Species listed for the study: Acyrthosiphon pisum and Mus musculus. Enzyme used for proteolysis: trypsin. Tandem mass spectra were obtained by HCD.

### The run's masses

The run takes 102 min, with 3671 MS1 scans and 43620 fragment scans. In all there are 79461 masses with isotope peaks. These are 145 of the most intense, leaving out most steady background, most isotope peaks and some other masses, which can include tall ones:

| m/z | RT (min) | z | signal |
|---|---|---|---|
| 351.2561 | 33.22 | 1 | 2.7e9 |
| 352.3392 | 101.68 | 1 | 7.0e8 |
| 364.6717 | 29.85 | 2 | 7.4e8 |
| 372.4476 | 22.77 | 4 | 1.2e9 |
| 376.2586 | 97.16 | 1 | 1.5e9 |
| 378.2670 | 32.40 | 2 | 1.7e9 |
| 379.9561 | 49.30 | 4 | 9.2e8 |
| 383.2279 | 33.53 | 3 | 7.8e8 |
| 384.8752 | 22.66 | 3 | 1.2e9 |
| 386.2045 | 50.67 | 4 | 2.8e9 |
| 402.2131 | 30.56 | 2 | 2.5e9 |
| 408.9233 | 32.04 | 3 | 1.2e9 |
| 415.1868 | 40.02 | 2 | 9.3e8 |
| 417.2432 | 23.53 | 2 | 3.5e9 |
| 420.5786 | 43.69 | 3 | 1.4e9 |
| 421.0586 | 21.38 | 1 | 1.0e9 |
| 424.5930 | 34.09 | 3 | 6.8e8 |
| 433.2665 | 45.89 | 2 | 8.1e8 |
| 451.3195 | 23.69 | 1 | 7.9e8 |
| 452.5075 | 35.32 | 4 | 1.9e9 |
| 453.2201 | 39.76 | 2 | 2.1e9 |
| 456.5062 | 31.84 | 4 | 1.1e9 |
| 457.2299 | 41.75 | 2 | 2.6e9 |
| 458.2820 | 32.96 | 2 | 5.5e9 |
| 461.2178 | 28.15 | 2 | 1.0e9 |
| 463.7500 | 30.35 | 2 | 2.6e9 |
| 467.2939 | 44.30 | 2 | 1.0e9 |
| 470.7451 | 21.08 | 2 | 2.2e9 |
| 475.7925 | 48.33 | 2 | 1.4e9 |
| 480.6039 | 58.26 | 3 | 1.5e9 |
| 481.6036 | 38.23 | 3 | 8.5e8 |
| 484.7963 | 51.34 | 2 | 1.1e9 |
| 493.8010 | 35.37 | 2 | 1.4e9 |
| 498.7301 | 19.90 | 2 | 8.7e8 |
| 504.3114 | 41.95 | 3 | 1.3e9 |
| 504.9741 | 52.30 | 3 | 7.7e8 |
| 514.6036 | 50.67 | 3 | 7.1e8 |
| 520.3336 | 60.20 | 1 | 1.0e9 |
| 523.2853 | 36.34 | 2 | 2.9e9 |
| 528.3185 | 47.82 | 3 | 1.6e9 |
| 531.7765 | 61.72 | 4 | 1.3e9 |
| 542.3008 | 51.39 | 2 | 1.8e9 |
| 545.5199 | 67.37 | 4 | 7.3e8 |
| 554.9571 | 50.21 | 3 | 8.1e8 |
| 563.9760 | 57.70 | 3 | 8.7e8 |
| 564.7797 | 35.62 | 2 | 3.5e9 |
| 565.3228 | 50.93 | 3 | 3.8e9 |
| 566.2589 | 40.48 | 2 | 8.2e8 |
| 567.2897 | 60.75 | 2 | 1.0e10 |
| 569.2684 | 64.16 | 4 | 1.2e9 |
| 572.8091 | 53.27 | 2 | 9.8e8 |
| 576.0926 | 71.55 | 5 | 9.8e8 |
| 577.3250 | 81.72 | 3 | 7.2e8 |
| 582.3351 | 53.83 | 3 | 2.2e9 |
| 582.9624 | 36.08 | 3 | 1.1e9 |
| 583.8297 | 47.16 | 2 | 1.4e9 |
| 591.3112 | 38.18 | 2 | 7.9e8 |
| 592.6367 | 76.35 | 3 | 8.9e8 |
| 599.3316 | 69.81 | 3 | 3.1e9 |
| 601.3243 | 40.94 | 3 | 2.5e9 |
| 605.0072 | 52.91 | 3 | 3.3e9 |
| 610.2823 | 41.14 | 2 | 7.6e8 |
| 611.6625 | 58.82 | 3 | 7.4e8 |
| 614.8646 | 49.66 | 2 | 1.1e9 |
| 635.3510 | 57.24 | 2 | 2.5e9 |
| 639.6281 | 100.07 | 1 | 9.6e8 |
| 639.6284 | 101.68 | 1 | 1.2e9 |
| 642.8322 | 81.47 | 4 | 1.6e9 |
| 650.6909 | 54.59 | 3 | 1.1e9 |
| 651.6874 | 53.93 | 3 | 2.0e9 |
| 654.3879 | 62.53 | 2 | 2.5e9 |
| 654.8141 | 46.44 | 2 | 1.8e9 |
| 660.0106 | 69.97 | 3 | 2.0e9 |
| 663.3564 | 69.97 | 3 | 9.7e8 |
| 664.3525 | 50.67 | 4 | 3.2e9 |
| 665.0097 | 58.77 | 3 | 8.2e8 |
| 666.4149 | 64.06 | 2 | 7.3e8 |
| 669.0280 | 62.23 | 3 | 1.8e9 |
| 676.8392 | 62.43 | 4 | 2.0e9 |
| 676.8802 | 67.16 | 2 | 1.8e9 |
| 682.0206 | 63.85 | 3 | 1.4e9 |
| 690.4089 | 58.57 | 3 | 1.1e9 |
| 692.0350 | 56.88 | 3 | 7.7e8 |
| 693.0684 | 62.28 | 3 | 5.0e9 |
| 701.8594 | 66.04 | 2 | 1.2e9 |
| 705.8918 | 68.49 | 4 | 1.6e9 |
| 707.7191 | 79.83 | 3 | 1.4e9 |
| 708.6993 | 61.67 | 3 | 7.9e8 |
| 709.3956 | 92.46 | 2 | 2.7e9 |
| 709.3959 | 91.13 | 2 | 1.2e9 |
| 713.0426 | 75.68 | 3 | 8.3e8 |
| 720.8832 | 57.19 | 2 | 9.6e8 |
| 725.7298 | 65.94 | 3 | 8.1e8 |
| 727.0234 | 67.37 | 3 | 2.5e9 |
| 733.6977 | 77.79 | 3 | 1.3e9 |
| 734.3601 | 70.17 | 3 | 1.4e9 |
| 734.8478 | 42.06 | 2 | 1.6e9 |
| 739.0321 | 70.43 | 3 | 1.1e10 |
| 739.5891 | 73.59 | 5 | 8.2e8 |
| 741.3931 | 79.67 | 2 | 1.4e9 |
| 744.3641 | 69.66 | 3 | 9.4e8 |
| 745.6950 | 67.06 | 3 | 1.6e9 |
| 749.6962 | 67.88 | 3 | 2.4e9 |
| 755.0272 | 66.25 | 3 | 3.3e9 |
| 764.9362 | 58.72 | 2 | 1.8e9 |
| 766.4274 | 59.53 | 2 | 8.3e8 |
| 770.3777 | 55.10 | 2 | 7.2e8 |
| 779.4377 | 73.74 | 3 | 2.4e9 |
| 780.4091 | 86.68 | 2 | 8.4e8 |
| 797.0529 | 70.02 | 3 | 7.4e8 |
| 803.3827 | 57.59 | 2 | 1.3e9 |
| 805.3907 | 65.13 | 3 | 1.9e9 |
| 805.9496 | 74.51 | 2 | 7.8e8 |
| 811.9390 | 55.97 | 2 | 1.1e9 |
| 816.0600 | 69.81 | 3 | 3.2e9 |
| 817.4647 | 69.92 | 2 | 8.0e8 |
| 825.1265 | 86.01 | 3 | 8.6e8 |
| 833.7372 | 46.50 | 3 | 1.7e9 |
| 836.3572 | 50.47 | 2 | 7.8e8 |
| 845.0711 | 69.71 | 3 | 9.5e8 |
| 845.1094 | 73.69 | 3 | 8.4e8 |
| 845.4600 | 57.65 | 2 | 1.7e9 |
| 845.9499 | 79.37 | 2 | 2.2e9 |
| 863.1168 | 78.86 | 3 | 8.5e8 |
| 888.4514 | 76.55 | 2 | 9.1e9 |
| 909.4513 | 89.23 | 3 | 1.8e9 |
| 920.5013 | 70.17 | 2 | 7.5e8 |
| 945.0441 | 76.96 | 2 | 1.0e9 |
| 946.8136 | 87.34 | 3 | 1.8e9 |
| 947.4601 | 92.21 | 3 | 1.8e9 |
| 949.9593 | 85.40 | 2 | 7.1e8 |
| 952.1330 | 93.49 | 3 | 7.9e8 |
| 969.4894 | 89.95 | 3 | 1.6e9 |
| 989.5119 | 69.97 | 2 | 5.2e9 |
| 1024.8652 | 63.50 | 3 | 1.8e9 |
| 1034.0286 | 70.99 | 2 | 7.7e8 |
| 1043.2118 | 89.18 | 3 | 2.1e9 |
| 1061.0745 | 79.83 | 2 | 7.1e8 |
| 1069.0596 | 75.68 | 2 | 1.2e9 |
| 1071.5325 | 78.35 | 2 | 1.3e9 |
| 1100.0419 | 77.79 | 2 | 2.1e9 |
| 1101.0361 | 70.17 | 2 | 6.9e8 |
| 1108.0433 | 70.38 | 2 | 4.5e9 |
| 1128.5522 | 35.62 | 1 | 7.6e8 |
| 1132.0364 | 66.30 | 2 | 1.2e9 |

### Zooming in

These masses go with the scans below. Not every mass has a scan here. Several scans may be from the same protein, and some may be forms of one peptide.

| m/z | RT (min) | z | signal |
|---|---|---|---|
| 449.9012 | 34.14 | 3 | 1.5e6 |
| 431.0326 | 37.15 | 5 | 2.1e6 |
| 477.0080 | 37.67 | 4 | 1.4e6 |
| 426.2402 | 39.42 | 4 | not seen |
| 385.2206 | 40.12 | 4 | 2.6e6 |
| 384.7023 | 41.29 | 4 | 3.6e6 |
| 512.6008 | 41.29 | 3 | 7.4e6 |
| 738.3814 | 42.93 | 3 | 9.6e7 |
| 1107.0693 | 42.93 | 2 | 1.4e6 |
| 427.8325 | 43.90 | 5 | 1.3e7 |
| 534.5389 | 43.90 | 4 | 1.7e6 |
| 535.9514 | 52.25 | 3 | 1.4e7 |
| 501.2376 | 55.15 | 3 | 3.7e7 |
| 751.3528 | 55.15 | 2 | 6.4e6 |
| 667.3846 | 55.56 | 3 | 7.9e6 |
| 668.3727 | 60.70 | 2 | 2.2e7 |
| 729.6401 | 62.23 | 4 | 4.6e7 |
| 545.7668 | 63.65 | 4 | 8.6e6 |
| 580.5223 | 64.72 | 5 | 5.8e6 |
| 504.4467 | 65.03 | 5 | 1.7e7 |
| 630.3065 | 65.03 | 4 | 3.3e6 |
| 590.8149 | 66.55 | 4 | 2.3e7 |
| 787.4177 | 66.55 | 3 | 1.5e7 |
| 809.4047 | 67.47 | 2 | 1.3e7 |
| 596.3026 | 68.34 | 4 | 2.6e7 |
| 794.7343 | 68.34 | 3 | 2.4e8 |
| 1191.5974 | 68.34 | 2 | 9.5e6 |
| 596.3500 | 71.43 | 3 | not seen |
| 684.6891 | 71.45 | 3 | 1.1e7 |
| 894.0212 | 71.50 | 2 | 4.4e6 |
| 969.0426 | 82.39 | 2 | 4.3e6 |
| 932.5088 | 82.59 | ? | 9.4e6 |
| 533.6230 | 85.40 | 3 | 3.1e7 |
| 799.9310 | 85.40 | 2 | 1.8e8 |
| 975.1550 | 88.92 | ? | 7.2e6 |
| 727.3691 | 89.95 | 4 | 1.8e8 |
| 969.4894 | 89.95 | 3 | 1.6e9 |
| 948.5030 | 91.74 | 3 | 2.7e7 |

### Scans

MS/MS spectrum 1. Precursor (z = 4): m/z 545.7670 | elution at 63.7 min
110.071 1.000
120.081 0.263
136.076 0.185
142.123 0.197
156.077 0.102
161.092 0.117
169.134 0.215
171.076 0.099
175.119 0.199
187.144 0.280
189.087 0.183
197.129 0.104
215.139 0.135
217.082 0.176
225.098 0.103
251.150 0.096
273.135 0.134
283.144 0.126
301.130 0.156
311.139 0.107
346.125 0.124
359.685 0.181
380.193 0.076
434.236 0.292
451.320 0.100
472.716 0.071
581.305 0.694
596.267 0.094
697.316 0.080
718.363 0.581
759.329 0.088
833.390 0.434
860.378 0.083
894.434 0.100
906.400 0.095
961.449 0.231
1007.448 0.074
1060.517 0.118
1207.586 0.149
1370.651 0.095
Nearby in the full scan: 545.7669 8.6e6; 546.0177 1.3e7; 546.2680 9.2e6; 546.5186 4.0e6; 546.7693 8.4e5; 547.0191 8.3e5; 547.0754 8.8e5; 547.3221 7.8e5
Peak annotations: -
Interpretation: unidentified

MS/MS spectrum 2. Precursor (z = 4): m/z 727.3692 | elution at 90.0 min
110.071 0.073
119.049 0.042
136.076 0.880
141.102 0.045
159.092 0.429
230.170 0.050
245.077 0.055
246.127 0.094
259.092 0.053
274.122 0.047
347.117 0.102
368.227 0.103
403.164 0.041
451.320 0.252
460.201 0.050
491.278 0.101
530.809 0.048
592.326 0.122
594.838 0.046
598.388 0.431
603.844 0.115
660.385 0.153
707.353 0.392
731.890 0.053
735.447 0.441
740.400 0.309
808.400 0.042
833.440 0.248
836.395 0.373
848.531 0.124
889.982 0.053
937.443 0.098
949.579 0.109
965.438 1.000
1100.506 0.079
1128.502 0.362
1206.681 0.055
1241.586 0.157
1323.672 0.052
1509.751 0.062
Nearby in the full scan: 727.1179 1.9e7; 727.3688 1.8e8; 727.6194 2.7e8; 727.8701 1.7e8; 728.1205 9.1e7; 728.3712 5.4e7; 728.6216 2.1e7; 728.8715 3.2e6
Peak annotations:
451.320 y1
598.388 y2
735.447 y3
368.227 y3++
848.531 y4
949.579 y5
1206.681 y7
603.844 y7++
660.385 y8++
740.400 y9++
833.440 y10++
889.982 y11++
491.278 b2
592.326 b3
707.353 b4
836.395 b5
965.438 b6
1128.502 b7
1241.586 b8
530.809 y6-NH3++
594.838 y7-H2O++
731.890 y9-NH3++
808.400 a5
937.443 a6
1100.506 a7
245.077 int DE
246.127 int C(+57.02)I-CO
259.092 int EE
274.122 int C(+57.02)I
347.117 int WC(+57.02)
403.164 int C(+57.02)IE
460.201 int LWC(+57.02)
110.071 imm. H
136.076 imm. Y
159.092 imm. W
Interpretation: (+304.21)-GETDEEYLWC(+57.02)IEQTLHFK(+304.21)
Est. probability: 99%

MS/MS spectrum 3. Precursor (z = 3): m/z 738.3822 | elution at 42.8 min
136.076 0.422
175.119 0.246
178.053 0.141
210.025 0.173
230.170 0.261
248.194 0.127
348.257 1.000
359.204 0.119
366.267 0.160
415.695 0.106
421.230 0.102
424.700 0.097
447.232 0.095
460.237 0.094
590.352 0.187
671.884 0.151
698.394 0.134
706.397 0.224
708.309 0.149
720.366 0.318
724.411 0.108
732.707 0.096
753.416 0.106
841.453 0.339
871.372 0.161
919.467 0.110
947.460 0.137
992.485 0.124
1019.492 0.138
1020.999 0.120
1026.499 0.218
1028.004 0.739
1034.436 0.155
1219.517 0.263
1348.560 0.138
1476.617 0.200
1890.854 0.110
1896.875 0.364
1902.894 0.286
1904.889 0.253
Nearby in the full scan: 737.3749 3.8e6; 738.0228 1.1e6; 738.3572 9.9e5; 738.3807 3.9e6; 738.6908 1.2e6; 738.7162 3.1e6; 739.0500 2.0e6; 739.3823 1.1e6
Peak annotations:
175.119 y1
447.232 y4
708.309 y6
871.372 y7
1034.436 y8
1219.517 y10
1348.560 y11
1476.617 y12
590.352 b5++
671.884 b6++
753.416 b7++
919.467 b10++
732.707 precursor-NH3+++
136.076 imm. Y
Interpretation: (+304.21)-K(+304.21)QEGQYYC(+57.02)TASNR
Est. probability: 99%

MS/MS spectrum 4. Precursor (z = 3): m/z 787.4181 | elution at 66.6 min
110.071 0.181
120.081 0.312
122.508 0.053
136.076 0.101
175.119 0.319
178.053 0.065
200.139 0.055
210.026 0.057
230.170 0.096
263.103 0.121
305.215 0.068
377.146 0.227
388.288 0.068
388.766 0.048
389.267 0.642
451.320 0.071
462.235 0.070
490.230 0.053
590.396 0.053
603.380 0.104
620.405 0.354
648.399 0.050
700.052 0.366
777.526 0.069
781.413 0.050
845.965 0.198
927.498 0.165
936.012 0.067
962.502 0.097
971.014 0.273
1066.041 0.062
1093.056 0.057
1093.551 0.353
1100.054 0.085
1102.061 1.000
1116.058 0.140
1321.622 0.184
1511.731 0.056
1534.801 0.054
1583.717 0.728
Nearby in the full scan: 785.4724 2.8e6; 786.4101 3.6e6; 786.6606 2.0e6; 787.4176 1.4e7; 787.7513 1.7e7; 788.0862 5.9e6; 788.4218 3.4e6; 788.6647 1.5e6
Peak annotations:
175.119 y1
777.526 y4
389.267 y4++
603.380 y8++
936.012 y13++
700.052 y15+++
263.103 b2
377.146 b3
490.230 b4
1583.717 b13
590.396 y2-NH3
845.965 y12-NH3++
927.498 y13-NH3++
462.235 a4
781.413 precursor-H2O+++
120.081 imm. F
136.076 imm. Y
305.215 intact tag
Interpretation: FDNLYGC(+57.02)RESLIDGIK(+304.21)R
Est. probability: 75%

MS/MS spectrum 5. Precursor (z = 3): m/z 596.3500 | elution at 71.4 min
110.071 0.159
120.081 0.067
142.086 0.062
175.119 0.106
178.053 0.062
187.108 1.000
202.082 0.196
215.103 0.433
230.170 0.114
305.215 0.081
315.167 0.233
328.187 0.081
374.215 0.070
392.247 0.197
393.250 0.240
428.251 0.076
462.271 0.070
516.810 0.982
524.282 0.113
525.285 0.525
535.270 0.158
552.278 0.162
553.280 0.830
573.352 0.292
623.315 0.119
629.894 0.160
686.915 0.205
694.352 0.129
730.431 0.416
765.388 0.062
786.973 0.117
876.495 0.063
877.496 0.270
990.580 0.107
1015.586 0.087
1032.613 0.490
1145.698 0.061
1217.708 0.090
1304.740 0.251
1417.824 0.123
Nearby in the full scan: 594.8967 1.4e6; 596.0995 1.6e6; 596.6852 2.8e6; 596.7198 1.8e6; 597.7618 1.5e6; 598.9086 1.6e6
Peak annotations:
175.119 y1
374.215 y3
1032.613 y6
516.810 y6++
1145.698 y7
573.352 y7++
629.894 y8++
686.915 y9++
730.431 y10++
786.973 y11++
215.103 b2
328.187 b3
1015.586 y6-NH3
187.108 a2
202.082 int SN
315.167 int LSN
428.251 int LSNL
305.215 intact tag
Interpretation: DVLSNLIPK(+304.21)EQAR
Est. probability: 99%

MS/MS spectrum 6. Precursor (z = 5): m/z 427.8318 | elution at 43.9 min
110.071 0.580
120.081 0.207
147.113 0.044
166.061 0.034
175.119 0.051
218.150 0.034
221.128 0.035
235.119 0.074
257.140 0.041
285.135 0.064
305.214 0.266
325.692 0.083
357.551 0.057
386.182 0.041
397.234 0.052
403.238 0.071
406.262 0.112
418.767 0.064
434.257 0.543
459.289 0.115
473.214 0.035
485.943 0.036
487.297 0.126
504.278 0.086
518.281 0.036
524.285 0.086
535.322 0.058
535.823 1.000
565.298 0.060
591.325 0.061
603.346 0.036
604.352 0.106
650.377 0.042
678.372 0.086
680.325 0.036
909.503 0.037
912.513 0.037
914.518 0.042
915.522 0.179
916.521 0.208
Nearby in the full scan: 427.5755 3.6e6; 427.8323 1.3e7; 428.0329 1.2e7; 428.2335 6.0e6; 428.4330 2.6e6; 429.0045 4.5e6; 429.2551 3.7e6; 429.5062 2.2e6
Peak annotations:
175.119 y1
418.767 y4++
487.297 y5++
535.823 y6++
357.551 y6+++
604.352 y7++
403.238 y7+++
485.943 y9+++
524.285 y10+++
434.257 b1
565.298 b2
680.325 b3
406.262 a1
235.119 int HP
257.140 int FH-CO
285.135 int FH
386.182 int TFH
110.071 imm. H
120.081 imm. F
305.214 intact tag
Interpretation: (+304.21)-EMDTFHPHK(+304.21)QTR
Est. probability: 99%

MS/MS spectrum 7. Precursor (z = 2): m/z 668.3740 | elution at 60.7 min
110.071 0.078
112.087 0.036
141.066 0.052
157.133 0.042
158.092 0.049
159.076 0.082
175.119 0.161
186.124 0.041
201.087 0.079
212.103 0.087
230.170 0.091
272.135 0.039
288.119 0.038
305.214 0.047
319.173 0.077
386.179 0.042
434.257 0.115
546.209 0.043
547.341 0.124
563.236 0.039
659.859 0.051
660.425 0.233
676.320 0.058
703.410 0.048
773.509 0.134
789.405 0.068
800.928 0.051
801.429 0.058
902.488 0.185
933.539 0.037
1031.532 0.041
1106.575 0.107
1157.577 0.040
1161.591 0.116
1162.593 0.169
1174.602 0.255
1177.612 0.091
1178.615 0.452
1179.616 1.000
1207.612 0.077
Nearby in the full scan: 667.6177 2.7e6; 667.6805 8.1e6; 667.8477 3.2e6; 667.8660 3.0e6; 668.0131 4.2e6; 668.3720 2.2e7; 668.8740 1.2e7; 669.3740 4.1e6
Peak annotations:
175.119 y1
563.236 y4
676.320 y5
789.405 y6
902.488 y7
434.257 b1
547.341 b2
660.425 b3
773.509 b4
933.539 b5
158.092 y1-NH3
272.135 y2-NH3
386.179 y3-NH3
546.209 y4-NH3
659.859 precursor-NH3++
112.087 imm. R-NH3
305.214 intact tag
Interpretation: (+304.21)-ELLLC(+57.02)NNR
Est. probability: 99%

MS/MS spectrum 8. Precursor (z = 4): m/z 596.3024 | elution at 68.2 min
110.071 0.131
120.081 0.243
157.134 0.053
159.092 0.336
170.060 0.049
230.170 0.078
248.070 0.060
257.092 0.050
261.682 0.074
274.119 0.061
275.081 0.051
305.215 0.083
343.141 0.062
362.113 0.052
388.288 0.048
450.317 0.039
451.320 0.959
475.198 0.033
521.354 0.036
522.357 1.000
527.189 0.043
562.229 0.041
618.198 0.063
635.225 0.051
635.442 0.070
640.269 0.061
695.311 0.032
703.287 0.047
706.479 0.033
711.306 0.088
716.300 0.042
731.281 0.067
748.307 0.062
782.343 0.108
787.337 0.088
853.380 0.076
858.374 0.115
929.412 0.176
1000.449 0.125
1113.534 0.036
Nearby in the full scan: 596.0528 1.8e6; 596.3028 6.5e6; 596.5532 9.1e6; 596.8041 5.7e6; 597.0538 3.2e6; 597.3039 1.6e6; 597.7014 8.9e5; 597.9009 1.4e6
Peak annotations:
451.320 y1
522.357 y2
261.682 y2++
635.442 y3
706.479 y4
274.119 b2
635.225 b5
748.307 b6
343.141 b3-H2O
618.198 b5-NH3
731.281 b6-NH3
248.070 int SC(+57.02)
275.081 int C(+57.02)N
362.113 int SC(+57.02)N
475.198 int SC(+57.02)NI
110.071 imm. H
120.081 imm. F
159.092 imm. W
305.215 intact tag
Interpretation: WSSC(+57.02)NIFSTQDHAAAAIAK(+304.21)
Est. probability: 90%

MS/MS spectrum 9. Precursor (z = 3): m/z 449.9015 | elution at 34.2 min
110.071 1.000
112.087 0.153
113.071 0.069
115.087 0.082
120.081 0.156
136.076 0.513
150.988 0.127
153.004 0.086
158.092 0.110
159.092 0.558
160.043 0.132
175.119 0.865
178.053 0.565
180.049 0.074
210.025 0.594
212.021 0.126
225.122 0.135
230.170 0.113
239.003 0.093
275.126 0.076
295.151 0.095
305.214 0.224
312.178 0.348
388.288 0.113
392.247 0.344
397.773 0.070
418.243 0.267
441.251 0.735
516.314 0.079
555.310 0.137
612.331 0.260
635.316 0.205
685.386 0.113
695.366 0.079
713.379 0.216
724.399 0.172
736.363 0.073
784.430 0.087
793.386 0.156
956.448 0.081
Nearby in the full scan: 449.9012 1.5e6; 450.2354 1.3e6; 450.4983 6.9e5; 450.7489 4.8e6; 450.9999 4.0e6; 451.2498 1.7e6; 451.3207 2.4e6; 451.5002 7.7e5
Peak annotations:
175.119 y1
312.178 y2
225.122 y3++
635.316 y4
736.363 y5
793.386 y6
956.448 y7
392.247 b1
555.310 b2
612.331 b3
713.379 b4
158.092 y1-NH3
295.151 y2-NH3
695.366 b4-H2O
685.386 a4
275.126 int HH
110.071 imm. H
112.087 imm. R-NH3
136.076 imm. Y
159.092 imm. W
305.214 intact tag
Interpretation: (+304.21)-SYGTWHHR
Est. probability: 99%

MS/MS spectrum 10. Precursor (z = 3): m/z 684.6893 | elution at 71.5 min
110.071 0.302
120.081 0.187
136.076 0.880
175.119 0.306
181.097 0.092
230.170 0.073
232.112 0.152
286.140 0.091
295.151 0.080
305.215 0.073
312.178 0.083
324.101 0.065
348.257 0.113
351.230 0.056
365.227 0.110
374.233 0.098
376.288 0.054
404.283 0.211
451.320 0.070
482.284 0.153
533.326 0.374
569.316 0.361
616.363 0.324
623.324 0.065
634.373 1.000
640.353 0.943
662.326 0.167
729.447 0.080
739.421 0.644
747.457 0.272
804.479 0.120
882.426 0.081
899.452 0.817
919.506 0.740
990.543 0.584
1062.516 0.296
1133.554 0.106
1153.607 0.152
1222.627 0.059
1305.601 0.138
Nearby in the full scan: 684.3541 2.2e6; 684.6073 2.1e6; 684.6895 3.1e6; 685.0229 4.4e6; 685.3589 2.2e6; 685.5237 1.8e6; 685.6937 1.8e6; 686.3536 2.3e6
Peak annotations:
175.119 y1
312.178 y2
482.284 y4
569.316 y5
640.353 y6
739.421 y7
899.452 y8
1062.516 y9
1133.554 y10
1305.601 y12
404.283 b1
533.326 b2
634.373 b3
747.457 b4
804.479 b5
919.506 b6
990.543 b7
1153.607 b8
295.151 y2-NH3
623.324 y6-NH3
882.426 y8-NH3
616.363 b3-H2O
729.447 b4-H2O
376.288 a1
286.140 int IGD
324.101 int YC(+57.02)
110.071 imm. H
136.076 imm. Y
305.215 intact tag
Interpretation: (+304.21)-VETIGDAYC(+57.02)VASGLHR
Est. probability: 99%

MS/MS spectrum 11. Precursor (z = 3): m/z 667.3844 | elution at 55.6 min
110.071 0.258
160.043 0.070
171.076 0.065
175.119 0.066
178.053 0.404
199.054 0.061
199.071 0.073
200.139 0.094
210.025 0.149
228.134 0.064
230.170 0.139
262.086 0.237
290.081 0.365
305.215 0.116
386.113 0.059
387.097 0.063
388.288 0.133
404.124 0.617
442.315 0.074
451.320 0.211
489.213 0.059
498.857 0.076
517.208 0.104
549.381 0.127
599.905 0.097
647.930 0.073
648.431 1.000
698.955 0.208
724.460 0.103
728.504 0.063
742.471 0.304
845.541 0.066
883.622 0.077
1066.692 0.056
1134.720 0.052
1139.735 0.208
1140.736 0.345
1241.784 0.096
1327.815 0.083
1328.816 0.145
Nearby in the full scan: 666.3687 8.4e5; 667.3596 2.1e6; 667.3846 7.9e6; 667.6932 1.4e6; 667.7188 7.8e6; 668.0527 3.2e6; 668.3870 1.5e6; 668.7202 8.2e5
Peak annotations:
451.320 y1
883.622 y2
442.315 y2++
498.857 y3++
549.381 y4++
599.905 y5++
648.431 y6++
698.955 y7++
742.471 y8++
290.081 b2
404.124 b3
517.208 b4
386.113 b3-H2O
387.097 b3-NH3
262.086 a2
489.213 a4
200.139 int NL-CO
228.134 int NL
845.541 int PTTLK(+304.21)
305.215 intact tag
Interpretation: C(+57.02)ENLSTPTTLK(+304.21)K(+304.21)
Est. probability: 99%

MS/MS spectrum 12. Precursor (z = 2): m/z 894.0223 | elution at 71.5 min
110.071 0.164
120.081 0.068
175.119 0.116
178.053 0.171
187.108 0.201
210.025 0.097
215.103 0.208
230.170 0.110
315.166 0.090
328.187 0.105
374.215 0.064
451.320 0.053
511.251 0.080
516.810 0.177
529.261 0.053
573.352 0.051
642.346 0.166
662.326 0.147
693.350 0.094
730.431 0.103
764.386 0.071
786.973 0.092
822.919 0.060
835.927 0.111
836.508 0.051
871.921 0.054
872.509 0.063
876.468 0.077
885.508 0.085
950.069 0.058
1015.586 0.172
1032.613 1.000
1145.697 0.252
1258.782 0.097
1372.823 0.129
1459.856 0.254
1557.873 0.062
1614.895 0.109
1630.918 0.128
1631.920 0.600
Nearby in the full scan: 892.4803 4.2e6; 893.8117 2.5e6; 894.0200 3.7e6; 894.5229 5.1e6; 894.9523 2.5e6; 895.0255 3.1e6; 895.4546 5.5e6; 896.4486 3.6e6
Same neutral mass as scan 5, at another charge and at about the same time. The peaks in common include that scan's y1, y3, y6, y6++, y7, y7++, y10++ and y11++.
Peak annotations:
175.119 y1
374.215 y3
1032.613 y6
516.810 y6++
1145.697 y7
573.352 y7++
1258.782 y8
1372.823 y9
1459.856 y10
730.431 y10++
786.973 y11++
836.508 y12++
215.103 b2
328.187 b3
529.261 b5
642.346 b6
1015.586 y6-NH3
511.251 b5-H2O
187.108 a2
885.508 precursor-NH3++
315.166 int LSN
Interpretation: DVLSNLIPK(+304.21)EQAR
Est. probability: 99%

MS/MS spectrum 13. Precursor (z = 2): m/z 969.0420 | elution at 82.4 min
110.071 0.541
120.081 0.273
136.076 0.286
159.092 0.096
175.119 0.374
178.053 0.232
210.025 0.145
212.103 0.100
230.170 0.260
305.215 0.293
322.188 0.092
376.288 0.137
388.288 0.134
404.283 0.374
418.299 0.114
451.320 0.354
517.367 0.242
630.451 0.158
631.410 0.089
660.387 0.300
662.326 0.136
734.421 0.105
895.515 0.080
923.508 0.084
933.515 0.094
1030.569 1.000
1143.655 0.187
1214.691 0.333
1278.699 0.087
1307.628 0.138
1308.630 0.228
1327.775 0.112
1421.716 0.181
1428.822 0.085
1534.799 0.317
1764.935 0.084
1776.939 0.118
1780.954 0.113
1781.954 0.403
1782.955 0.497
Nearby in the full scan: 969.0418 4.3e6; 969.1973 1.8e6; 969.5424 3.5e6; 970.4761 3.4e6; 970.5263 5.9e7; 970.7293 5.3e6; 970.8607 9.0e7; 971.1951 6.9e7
Peak annotations:
175.119 y1
660.387 y5
1307.628 y11
404.283 b1
517.367 b2
630.451 b3
376.288 a1
305.215 intact tag
Interpretation: (+304.21)-VLISQSTEDIVLC(+57.02)R
Est. probability: 90%

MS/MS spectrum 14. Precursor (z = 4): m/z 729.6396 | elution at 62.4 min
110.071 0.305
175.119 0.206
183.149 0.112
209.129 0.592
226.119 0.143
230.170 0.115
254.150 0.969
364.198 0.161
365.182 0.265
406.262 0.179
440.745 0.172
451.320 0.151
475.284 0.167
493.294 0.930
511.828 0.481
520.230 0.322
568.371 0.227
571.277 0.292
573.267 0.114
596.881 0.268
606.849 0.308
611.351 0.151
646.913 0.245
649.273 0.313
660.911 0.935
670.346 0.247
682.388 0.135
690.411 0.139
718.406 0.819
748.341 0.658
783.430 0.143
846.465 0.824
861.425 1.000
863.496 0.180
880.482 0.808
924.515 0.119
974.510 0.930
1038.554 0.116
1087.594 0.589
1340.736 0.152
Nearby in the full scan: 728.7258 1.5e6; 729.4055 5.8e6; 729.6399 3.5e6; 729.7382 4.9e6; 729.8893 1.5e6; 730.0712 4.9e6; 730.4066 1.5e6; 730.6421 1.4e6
Peak annotations:
175.119 y1
571.277 y4
670.346 y5
783.430 y6
880.482 y7
440.745 y7++
1038.554 y9
511.828 b4++
568.371 b5++
596.881 b6++
660.911 b7++
110.071 imm. H
Interpretation: (+304.21)-IK(+304.21)GDIGQPNDDDSAPLVHC(+57.02)VR via the M+1 peak
Est. probability: 95%

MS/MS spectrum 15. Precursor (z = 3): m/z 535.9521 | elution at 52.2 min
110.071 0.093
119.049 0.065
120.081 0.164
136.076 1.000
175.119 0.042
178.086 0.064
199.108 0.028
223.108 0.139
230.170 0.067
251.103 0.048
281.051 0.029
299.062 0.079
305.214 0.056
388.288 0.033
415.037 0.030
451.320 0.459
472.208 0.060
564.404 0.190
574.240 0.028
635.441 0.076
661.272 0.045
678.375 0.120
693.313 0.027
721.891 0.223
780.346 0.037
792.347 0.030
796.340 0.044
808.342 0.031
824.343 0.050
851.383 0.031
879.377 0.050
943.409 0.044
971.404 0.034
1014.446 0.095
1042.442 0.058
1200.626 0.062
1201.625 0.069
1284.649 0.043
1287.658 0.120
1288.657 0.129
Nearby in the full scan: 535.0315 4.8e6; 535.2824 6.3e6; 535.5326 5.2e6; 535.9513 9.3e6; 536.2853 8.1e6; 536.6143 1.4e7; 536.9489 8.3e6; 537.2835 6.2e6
Peak annotations:
451.320 y1
564.404 y2
635.441 y3
678.375 y8++
721.891 y9++
251.103 b2
824.343 b6
971.404 b7
1042.442 b8
223.108 a2
796.340 a6
943.409 a7
1014.446 a8
574.240 int C(+57.02)QRE
120.081 imm. F
136.076 imm. Y
305.214 intact tag
Interpretation: YSC(+57.02)QREFALK(+304.21)
Est. probability: 99%

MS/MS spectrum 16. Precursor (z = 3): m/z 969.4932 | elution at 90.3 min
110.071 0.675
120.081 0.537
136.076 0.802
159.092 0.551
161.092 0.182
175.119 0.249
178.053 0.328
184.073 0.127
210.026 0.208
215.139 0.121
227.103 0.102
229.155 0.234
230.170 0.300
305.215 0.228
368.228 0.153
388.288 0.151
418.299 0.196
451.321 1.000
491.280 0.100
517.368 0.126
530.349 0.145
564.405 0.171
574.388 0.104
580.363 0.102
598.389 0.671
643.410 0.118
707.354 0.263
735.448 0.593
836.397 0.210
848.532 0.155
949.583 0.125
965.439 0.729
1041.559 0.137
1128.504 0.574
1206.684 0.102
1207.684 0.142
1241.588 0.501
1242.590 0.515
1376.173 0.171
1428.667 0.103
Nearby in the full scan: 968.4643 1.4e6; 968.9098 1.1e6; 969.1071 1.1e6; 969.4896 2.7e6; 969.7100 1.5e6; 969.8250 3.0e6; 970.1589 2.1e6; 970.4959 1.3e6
The same neutral mass as scan 2, at another charge and at about the same time. Shared peaks include that scan's b8, y1, y2, y3, y3++, y4, y5 and y7.
Peak annotations:
451.321 y1
598.389 y2
735.448 y3
368.228 y3++
848.532 y4
949.583 y5
1206.684 y7
491.280 b2
707.354 b4
836.397 b5
965.439 b6
1128.504 b7
1241.588 b8
215.139 int TL
110.071 imm. H
120.081 imm. F
136.076 imm. Y
159.092 imm. W
305.215 intact tag
1207.684 y7 isotope
1242.590 b8 isotope
Interpretation: (+304.21)-GETDEEYLWC(+57.02)IEQTLHFK(+304.21)
Est. probability: 99%

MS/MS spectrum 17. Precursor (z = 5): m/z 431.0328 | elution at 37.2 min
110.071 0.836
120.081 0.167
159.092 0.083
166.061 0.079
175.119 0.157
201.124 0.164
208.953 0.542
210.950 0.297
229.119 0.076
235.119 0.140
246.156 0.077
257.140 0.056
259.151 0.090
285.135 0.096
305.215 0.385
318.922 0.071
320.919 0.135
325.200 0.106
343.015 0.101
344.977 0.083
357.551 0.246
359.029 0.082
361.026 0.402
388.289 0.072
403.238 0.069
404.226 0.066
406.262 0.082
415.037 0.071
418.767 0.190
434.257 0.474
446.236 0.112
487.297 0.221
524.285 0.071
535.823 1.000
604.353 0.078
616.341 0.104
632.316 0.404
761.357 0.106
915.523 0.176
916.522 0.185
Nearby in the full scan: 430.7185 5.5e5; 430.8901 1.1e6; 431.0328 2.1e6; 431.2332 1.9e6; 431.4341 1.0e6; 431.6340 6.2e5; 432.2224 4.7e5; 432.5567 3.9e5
Compared with scan 6, this peptide measures about 16.01 Da heavier. The peaks in common include scan 6's y1, y4++, y5++, y6++, y6+++, y7++, y7+++ and y10+++.
Peak annotations:
175.119 y1
404.226 y3
418.767 y4++
487.297 y5++
325.200 y5+++
535.823 y6++
357.551 y6+++
604.353 y7++
403.238 y7+++
524.285 y10+++
434.257 b1
406.262 a1
235.119 int HP
257.140 int FH-CO
285.135 int FH
110.071 imm. H
120.081 imm. F
305.215 intact tag
Interpretation: (+304.21)-EM(+15.99)DTFHPHK(+304.21)QTR
Est. probability: 99%

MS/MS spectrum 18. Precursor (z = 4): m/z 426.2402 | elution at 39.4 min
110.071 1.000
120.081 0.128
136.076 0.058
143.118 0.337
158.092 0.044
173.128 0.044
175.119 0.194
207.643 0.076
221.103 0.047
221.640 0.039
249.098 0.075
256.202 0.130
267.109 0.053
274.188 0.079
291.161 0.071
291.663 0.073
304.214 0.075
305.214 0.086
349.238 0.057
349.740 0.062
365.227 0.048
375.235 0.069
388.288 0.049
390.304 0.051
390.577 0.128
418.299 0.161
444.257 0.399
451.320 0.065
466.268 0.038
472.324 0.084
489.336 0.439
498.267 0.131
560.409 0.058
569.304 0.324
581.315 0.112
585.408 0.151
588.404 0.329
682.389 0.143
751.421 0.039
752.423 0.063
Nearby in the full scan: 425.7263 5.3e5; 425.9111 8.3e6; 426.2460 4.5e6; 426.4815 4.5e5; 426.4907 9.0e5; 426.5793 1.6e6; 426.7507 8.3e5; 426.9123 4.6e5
Peak annotations:
451.320 y1
221.640 b1++
569.304 b7++
110.071 imm. H
305.214 intact tag
Interpretation: (+304.21)-HGIC(+57.02)VHENK(+304.21)
Est. probability: 50%

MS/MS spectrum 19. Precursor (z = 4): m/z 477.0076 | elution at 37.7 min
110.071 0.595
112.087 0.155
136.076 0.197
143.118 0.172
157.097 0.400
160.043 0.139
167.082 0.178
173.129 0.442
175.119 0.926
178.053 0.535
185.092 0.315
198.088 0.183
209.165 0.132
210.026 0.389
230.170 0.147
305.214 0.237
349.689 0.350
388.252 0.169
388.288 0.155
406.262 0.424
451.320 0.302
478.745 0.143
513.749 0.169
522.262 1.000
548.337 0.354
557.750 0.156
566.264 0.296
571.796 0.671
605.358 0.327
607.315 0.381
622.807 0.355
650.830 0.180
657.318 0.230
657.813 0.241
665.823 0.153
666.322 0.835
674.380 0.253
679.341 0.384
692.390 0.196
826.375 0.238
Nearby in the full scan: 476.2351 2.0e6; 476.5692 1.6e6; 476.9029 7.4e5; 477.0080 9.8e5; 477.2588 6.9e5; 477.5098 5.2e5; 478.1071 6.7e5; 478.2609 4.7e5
Peak annotations:
175.119 y1
478.745 y7++
522.262 y8++
571.796 y9++
607.315 y10++
650.830 y11++
679.341 y12++
406.262 b1
548.337 b3
605.358 b4
692.390 b5
826.375 y6-NH3
513.749 y8-NH3++
674.380 b5-H2O
110.071 imm. H
112.087 imm. R-NH3
305.214 intact tag
Interpretation: (+304.21)-TAAGSAVSIC(+57.02)QHSRR
Est. probability: 99%

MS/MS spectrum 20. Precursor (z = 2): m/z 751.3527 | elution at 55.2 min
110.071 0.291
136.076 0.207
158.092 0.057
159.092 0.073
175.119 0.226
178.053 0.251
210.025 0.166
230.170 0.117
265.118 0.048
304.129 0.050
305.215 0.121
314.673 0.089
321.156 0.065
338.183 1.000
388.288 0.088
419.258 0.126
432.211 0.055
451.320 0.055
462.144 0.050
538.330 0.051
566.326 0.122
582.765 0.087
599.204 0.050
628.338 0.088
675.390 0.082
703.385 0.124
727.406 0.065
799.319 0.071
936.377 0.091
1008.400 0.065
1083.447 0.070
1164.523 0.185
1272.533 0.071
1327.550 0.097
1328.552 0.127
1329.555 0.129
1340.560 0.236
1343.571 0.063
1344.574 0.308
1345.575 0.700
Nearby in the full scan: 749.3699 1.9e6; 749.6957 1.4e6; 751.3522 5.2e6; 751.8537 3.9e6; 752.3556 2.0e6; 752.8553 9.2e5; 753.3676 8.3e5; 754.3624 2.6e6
Peak annotations:
175.119 y1
338.183 y2
799.319 y5
936.377 y6
1083.447 y7
419.258 b1
566.326 b2
703.385 b3
432.211 b4++
1164.523 b6
582.765 b6++
158.092 y1-NH3
321.156 y2-NH3
538.330 a2
675.390 a3
462.144 int C(+57.02)WD
599.204 int HC(+57.02)WD
110.071 imm. H
136.076 imm. Y
159.092 imm. W
305.215 intact tag
Interpretation: (+304.21)-NFHC(+57.02)WDYR
Est. probability: 99%

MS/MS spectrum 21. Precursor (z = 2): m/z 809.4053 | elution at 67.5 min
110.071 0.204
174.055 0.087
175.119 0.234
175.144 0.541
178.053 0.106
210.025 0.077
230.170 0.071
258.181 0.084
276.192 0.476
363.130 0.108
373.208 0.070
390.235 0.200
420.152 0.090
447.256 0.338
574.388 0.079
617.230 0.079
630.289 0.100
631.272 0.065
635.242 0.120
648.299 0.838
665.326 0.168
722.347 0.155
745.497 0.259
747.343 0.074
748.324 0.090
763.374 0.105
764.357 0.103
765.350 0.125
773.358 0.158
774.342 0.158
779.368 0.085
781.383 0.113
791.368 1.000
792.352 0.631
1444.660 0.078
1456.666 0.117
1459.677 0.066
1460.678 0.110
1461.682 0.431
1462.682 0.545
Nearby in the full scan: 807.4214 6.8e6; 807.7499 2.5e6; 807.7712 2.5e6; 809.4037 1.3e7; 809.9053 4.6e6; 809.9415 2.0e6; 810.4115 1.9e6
Peak annotations:
175.119 y1
Interpretation: (+304.21)-SYVC(+57.02)TWNLDR
Est. probability: 60%

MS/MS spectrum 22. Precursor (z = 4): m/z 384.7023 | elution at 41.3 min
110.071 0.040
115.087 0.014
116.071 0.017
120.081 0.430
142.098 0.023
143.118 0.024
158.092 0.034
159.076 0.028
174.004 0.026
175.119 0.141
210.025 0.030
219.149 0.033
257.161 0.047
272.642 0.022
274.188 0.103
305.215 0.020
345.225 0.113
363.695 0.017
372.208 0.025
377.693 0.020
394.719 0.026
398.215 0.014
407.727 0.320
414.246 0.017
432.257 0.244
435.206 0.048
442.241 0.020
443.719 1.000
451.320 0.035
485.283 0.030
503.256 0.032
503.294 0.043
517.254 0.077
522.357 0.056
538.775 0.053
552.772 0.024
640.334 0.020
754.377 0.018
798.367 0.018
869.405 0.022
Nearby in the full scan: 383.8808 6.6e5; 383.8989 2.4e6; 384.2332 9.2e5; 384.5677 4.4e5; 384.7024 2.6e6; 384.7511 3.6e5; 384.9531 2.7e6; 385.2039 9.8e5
Peak annotations:
175.119 y1
274.188 y2
345.225 y3
432.257 y4
503.294 y5
272.642 b4++
443.719 b7++
517.254 b8++
552.772 b9++
158.092 y1-NH3
257.161 y2-NH3
414.246 y4-H2O
485.283 y5-H2O
640.334 b5-NH3
754.377 b6-NH3
377.693 b6-NH3++
869.405 b7-NH3
435.206 b7-NH3++
159.076 int AS
120.081 imm. F
Interpretation: AC(+57.02)RRLNDFASAVR
Est. probability: 99%

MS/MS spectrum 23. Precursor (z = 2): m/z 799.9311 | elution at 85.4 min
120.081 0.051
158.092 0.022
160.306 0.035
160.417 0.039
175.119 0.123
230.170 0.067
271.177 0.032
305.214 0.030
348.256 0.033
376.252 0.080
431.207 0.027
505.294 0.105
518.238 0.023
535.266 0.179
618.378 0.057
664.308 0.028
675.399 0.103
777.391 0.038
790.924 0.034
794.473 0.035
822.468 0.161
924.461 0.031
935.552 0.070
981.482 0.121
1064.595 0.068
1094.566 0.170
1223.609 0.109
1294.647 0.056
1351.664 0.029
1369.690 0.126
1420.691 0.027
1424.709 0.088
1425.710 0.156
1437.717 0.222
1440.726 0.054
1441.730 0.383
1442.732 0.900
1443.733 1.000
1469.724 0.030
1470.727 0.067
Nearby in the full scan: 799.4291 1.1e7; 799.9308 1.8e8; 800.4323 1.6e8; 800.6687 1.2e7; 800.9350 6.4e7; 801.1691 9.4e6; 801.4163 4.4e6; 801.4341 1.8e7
Peak annotations:
175.119 y1
535.266 y4
664.308 y5
777.391 y6
924.461 y7
981.482 y8
1094.566 y9
1223.609 y10
376.252 b1
505.294 b2
618.378 b3
675.399 b4
822.468 b5
935.552 b6
1064.595 b7
158.092 y1-NH3
271.177 y2-NH3
431.207 y3-NH3
518.238 y4-NH3
348.256 a1
794.473 a5
790.924 precursor-H2O++
120.081 imm. F
305.214 intact tag
Interpretation: (+304.21)-AELGFLESC(+57.02)LR
Est. probability: 99%

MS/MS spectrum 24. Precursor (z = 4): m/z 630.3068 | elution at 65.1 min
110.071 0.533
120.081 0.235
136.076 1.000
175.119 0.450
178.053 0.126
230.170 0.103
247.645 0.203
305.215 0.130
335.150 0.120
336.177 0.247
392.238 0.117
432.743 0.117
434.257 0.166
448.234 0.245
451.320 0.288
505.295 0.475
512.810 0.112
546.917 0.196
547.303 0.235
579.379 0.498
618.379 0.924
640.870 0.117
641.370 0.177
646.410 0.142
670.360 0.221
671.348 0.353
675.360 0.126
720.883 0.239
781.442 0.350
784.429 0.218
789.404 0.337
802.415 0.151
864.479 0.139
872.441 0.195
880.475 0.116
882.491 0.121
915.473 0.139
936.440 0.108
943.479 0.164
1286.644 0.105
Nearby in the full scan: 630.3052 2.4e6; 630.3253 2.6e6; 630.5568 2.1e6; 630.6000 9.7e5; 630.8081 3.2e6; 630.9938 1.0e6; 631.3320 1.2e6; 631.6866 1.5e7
Peak annotations:
175.119 y1
247.645 y3++
546.917 y11+++
880.475 b5
110.071 imm. H
120.081 imm. F
136.076 imm. Y
305.215 intact tag
Interpretation: (+304.21)-FLEADERNFHC(+57.02)WDYRR
Est. probability: 60%

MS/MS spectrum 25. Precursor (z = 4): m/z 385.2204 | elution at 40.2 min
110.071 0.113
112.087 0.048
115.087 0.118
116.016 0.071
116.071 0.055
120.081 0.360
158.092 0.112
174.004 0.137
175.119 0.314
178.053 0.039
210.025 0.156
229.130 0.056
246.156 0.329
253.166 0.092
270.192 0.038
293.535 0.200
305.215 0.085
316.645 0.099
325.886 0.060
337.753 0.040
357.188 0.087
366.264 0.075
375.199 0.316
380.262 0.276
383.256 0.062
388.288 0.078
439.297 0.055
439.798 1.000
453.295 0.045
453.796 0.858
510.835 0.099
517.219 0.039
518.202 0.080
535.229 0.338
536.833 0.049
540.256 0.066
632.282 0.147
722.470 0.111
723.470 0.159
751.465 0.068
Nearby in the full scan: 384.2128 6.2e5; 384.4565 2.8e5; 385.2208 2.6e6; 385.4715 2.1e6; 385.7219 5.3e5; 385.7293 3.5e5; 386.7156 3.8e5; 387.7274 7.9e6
Peak annotations:
175.119 y1
246.156 y2
375.199 y3
535.229 y4
632.282 y5
316.645 y5++
270.192 b2
380.262 b4++
453.796 b5++
158.092 y1-NH3
229.130 y2-NH3
357.188 y3-H2O
517.219 y4-H2O
518.202 y4-NH3
253.166 b2-NH3
112.087 imm. R-NH3
120.081 imm. F
305.215 intact tag
Interpretation: IRK(+304.21)GFPC(+57.02)EAR
Est. probability: 99%

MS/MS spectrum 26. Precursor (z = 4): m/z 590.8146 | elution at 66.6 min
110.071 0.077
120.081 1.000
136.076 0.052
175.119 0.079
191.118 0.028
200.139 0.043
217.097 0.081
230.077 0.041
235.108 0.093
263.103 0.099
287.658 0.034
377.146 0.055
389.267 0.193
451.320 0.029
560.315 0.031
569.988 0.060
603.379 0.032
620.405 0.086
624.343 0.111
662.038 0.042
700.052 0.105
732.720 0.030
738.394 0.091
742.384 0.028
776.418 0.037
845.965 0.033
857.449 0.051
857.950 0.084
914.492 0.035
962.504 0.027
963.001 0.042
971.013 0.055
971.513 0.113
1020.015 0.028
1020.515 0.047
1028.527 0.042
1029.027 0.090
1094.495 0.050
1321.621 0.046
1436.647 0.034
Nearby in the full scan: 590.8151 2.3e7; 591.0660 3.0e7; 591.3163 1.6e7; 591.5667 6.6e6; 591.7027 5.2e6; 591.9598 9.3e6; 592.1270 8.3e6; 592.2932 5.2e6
Peak annotations:
175.119 y1
389.267 y4++
603.379 y8++
569.988 y12+++
624.343 y13+++
662.038 y14+++
700.052 y15+++
738.394 y16+++
263.103 b2
377.146 b3
845.965 y12-NH3++
235.108 a2
230.077 int DN
120.081 imm. F
136.076 imm. Y
Interpretation: FDNLYGC(+57.02)RESLIDGIK(+304.21)R
Est. probability: 99%

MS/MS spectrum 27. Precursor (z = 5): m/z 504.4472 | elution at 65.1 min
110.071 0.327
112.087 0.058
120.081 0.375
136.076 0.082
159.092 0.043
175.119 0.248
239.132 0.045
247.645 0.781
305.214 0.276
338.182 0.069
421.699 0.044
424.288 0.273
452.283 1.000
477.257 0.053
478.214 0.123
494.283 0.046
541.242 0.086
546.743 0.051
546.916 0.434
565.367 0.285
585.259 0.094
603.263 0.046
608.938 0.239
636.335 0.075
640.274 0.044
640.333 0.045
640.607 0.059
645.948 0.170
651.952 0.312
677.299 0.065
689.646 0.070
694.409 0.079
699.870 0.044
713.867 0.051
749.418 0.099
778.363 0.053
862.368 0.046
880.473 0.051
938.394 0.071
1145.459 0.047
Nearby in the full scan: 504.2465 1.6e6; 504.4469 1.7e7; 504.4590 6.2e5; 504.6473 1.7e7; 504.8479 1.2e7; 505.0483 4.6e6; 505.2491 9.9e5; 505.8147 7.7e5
Peak annotations:
175.119 y1
494.283 y3
247.645 y3++
478.214 y6++
546.743 y7++
677.299 y9++
546.916 y11+++
585.259 y12+++
608.938 y13+++
651.952 y14+++
689.646 y15+++
452.283 b1
565.367 b2
694.409 b3
880.473 b5
640.333 b8++
713.867 b9++
477.257 y3-NH3
239.132 y3-NH3++
778.363 y5-NH3
938.394 y6-NH3
424.288 a1
110.071 imm. H
112.087 imm. R-NH3
120.081 imm. F
136.076 imm. Y
159.092 imm. W
305.214 intact tag
Interpretation: (+304.21)-FLEADERNFHC(+57.02)WDYRR
Est. probability: 99%

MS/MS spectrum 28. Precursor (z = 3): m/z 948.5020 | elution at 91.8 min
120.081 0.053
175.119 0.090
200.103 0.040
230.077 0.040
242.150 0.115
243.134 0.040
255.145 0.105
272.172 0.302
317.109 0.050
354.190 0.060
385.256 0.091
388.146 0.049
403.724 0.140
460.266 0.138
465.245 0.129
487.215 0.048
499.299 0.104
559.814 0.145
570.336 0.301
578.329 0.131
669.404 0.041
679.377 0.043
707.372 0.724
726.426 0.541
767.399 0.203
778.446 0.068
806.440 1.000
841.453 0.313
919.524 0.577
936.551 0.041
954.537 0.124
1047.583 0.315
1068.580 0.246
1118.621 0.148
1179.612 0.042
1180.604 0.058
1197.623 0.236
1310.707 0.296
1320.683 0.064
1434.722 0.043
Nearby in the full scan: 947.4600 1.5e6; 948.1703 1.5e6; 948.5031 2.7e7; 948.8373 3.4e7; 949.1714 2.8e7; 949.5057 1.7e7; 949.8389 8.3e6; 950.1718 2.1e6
Peak annotations:
175.119 y1
272.172 y2
385.256 y3
499.299 y4
570.336 y5
669.404 y6
726.426 y7
841.453 y8
954.537 y9
1068.580 y10
1197.623 y11
1310.707 y12
465.245 b1
578.329 b2
707.372 b3
806.440 b4
919.524 b5
1047.583 b6
1118.621 b7
1320.683 b9
1434.722 b10
255.145 y2-NH3
1179.612 y11-H2O
1180.604 y11-NH3
679.377 a3
778.446 a4
200.103 int QA
230.077 int DN
242.150 int LQ
243.134 int LE
317.109 int SDN
388.146 int ASDN
Interpretation: (+304.21)-C(+57.02)LEVLQASDNVLENLDGVANLPR
Est. probability: 99%

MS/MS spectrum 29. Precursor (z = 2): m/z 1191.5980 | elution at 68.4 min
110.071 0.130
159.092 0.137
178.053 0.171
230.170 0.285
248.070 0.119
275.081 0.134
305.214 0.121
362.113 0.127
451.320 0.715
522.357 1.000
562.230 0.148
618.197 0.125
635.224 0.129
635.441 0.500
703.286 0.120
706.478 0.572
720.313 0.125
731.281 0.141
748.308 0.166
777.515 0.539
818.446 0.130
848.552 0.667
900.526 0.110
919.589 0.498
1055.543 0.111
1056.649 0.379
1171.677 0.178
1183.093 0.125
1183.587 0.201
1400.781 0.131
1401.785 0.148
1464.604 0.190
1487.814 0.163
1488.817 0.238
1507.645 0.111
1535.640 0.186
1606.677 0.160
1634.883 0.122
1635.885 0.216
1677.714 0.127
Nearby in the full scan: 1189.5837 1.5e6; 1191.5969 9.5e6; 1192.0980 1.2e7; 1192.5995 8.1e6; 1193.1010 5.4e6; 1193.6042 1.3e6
The same neutral mass as scan 8, at another charge and at about the same time. Recurring here: scan 8's b5, b6, y1, y2, y3 and y4.
Peak annotations:
451.320 y1
522.357 y2
635.441 y3
706.478 y4
777.515 y5
848.552 y6
919.589 y7
1056.649 y8
1171.677 y9
1400.781 y11
1487.814 y12
1634.883 y13
635.224 b5
748.308 b6
618.197 b5-NH3
731.281 b6-NH3
720.313 a6
1183.093 precursor-NH3++
248.070 int SC(+57.02)
275.081 int C(+57.02)N
362.113 int SC(+57.02)N
110.071 imm. H
159.092 imm. W
305.214 intact tag
1183.587 precursor-NH3++ isotope
1401.785 y11 isotope
1488.817 y12 isotope
1635.885 y13 isotope
Interpretation: WSSC(+57.02)NIFSTQDHAAAAIAK(+304.21)
Est. probability: 99%

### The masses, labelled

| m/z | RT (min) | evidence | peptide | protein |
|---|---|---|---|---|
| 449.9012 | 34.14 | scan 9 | (+304.21)-SYGTWHHR | Rabggta |
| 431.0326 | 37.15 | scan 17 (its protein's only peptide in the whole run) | (+304.21)-EM(+15.99)DTFHPHK(+304.21)QTR | Nid1 (rests on one peptide) |
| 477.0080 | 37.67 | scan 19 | (+304.21)-TAAGSAVSIC(+57.02)QHSRR | Htt |
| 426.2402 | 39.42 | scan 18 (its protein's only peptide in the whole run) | (+304.21)-HGIC(+57.02)VHENK(+304.21) (uncertain) | Zdhhc13, if the peptide is right (rests on one peptide) |
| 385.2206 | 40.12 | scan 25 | IRK(+304.21)GFPC(+57.02)EAR | Htt |
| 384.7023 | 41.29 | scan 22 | AC(+57.02)RRLNDFASAVR | Cox5a |
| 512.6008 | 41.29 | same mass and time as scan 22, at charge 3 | AC(+57.02)RRLNDFASAVR | Cox5a |
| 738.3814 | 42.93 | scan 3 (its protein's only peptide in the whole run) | (+304.21)-K(+304.21)QEGQYYC(+57.02)TASNR | Pecam1 (rests on one peptide) |
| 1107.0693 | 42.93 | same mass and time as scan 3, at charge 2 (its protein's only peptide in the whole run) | (+304.21)-K(+304.21)QEGQYYC(+57.02)TASNR | Pecam1 (rests on one peptide) |
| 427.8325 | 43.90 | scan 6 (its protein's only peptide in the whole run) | (+304.21)-EMDTFHPHK(+304.21)QTR | Nid1 (rests on one peptide) |
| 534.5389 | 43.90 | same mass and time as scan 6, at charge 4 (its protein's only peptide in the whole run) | (+304.21)-EMDTFHPHK(+304.21)QTR | Nid1 (rests on one peptide) |
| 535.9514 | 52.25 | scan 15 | YSC(+57.02)QREFALK(+304.21) | Cs |
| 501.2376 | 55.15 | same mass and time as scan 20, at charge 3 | (+304.21)-NFHC(+57.02)WDYR | Rabggta |
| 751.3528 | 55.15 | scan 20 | (+304.21)-NFHC(+57.02)WDYR | Rabggta |
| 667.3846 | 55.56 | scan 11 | C(+57.02)ENLSTPTTLK(+304.21)K(+304.21) | Htt |
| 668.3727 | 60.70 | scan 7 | (+304.21)-ELLLC(+57.02)NNR | Rabggta |
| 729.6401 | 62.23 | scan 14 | (+304.21)-IK(+304.21)GDIGQPNDDDSAPLVHC(+57.02)VR via the M+1 peak | Htt |
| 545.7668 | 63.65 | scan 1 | no label | - |
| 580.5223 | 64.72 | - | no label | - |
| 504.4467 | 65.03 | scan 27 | (+304.21)-FLEADERNFHC(+57.02)WDYRR | Rabggta |
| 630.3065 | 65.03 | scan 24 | (+304.21)-FLEADERNFHC(+57.02)WDYRR (uncertain) | Rabggta, if the peptide is right |
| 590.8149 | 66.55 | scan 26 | FDNLYGC(+57.02)RESLIDGIK(+304.21)R | Ahcy |
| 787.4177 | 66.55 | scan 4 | FDNLYGC(+57.02)RESLIDGIK(+304.21)R (uncertain) | Ahcy, if the peptide is right |
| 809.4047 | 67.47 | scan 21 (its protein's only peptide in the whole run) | (+304.21)-SYVC(+57.02)TWNLDR (uncertain) | Dync2i2, if the peptide is right (rests on one peptide) |
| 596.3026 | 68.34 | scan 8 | WSSC(+57.02)NIFSTQDHAAAAIAK(+304.21) | Ahcy |
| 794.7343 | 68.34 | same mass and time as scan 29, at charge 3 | WSSC(+57.02)NIFSTQDHAAAAIAK(+304.21) | Ahcy |
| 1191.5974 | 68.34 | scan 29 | WSSC(+57.02)NIFSTQDHAAAAIAK(+304.21) | Ahcy |
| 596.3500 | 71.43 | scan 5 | DVLSNLIPK(+304.21)EQAR | Cs |
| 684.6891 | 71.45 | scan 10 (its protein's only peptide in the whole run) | (+304.21)-VETIGDAYC(+57.02)VASGLHR | Gucy1a2 (rests on one peptide) |
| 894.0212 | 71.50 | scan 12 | DVLSNLIPK(+304.21)EQAR | Cs |
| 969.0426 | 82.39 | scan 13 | (+304.21)-VLISQSTEDIVLC(+57.02)R | Htt |
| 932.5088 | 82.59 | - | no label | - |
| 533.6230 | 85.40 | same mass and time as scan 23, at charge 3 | (+304.21)-AELGFLESC(+57.02)LR | Rabggta |
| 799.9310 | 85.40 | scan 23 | (+304.21)-AELGFLESC(+57.02)LR | Rabggta |
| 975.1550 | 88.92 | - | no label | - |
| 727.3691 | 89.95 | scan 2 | (+304.21)-GETDEEYLWC(+57.02)IEQTLHFK(+304.21) | Ahcy |
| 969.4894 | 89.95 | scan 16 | (+304.21)-GETDEEYLWC(+57.02)IEQTLHFK(+304.21) | Ahcy |
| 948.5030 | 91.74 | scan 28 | (+304.21)-C(+57.02)LEVLQASDNVLENLDGVANLPR | Rabggta |

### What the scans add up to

- Scans 2, 8, 16, 26 and 29: 3 peptides of Adenosylhomocysteinase (Ahcy, P50247). These scans cover residues 76-94, 104-121 and 189-205 of its 432 residues. Scan 4 may belong here too.
- Scans 5, 12 and 15: 2 peptides of Citrate synthase, mitochondrial (Cs, Q9CZU6). These scans cover residues 35-47 and 357-366 of its 464 residues.
- Scans 7, 9, 20, 23, 27 and 28: 6 peptides of Geranylgeranyl transferase type-2 subunit alpha (Rabggta, Q9JHK4). These scans cover residues 91-101, 106-113, 135-150, 487-509 and 512-519 of its 567 residues. Scan 24 may belong here too.
- Scans 11, 13, 14, 19 and 25: 5 peptides of Huntingtin (Htt, P42859). These scans cover residues 248-262, 646-666, 1662-1675, 1940-1951 and 2942-2951 of its 3119 residues.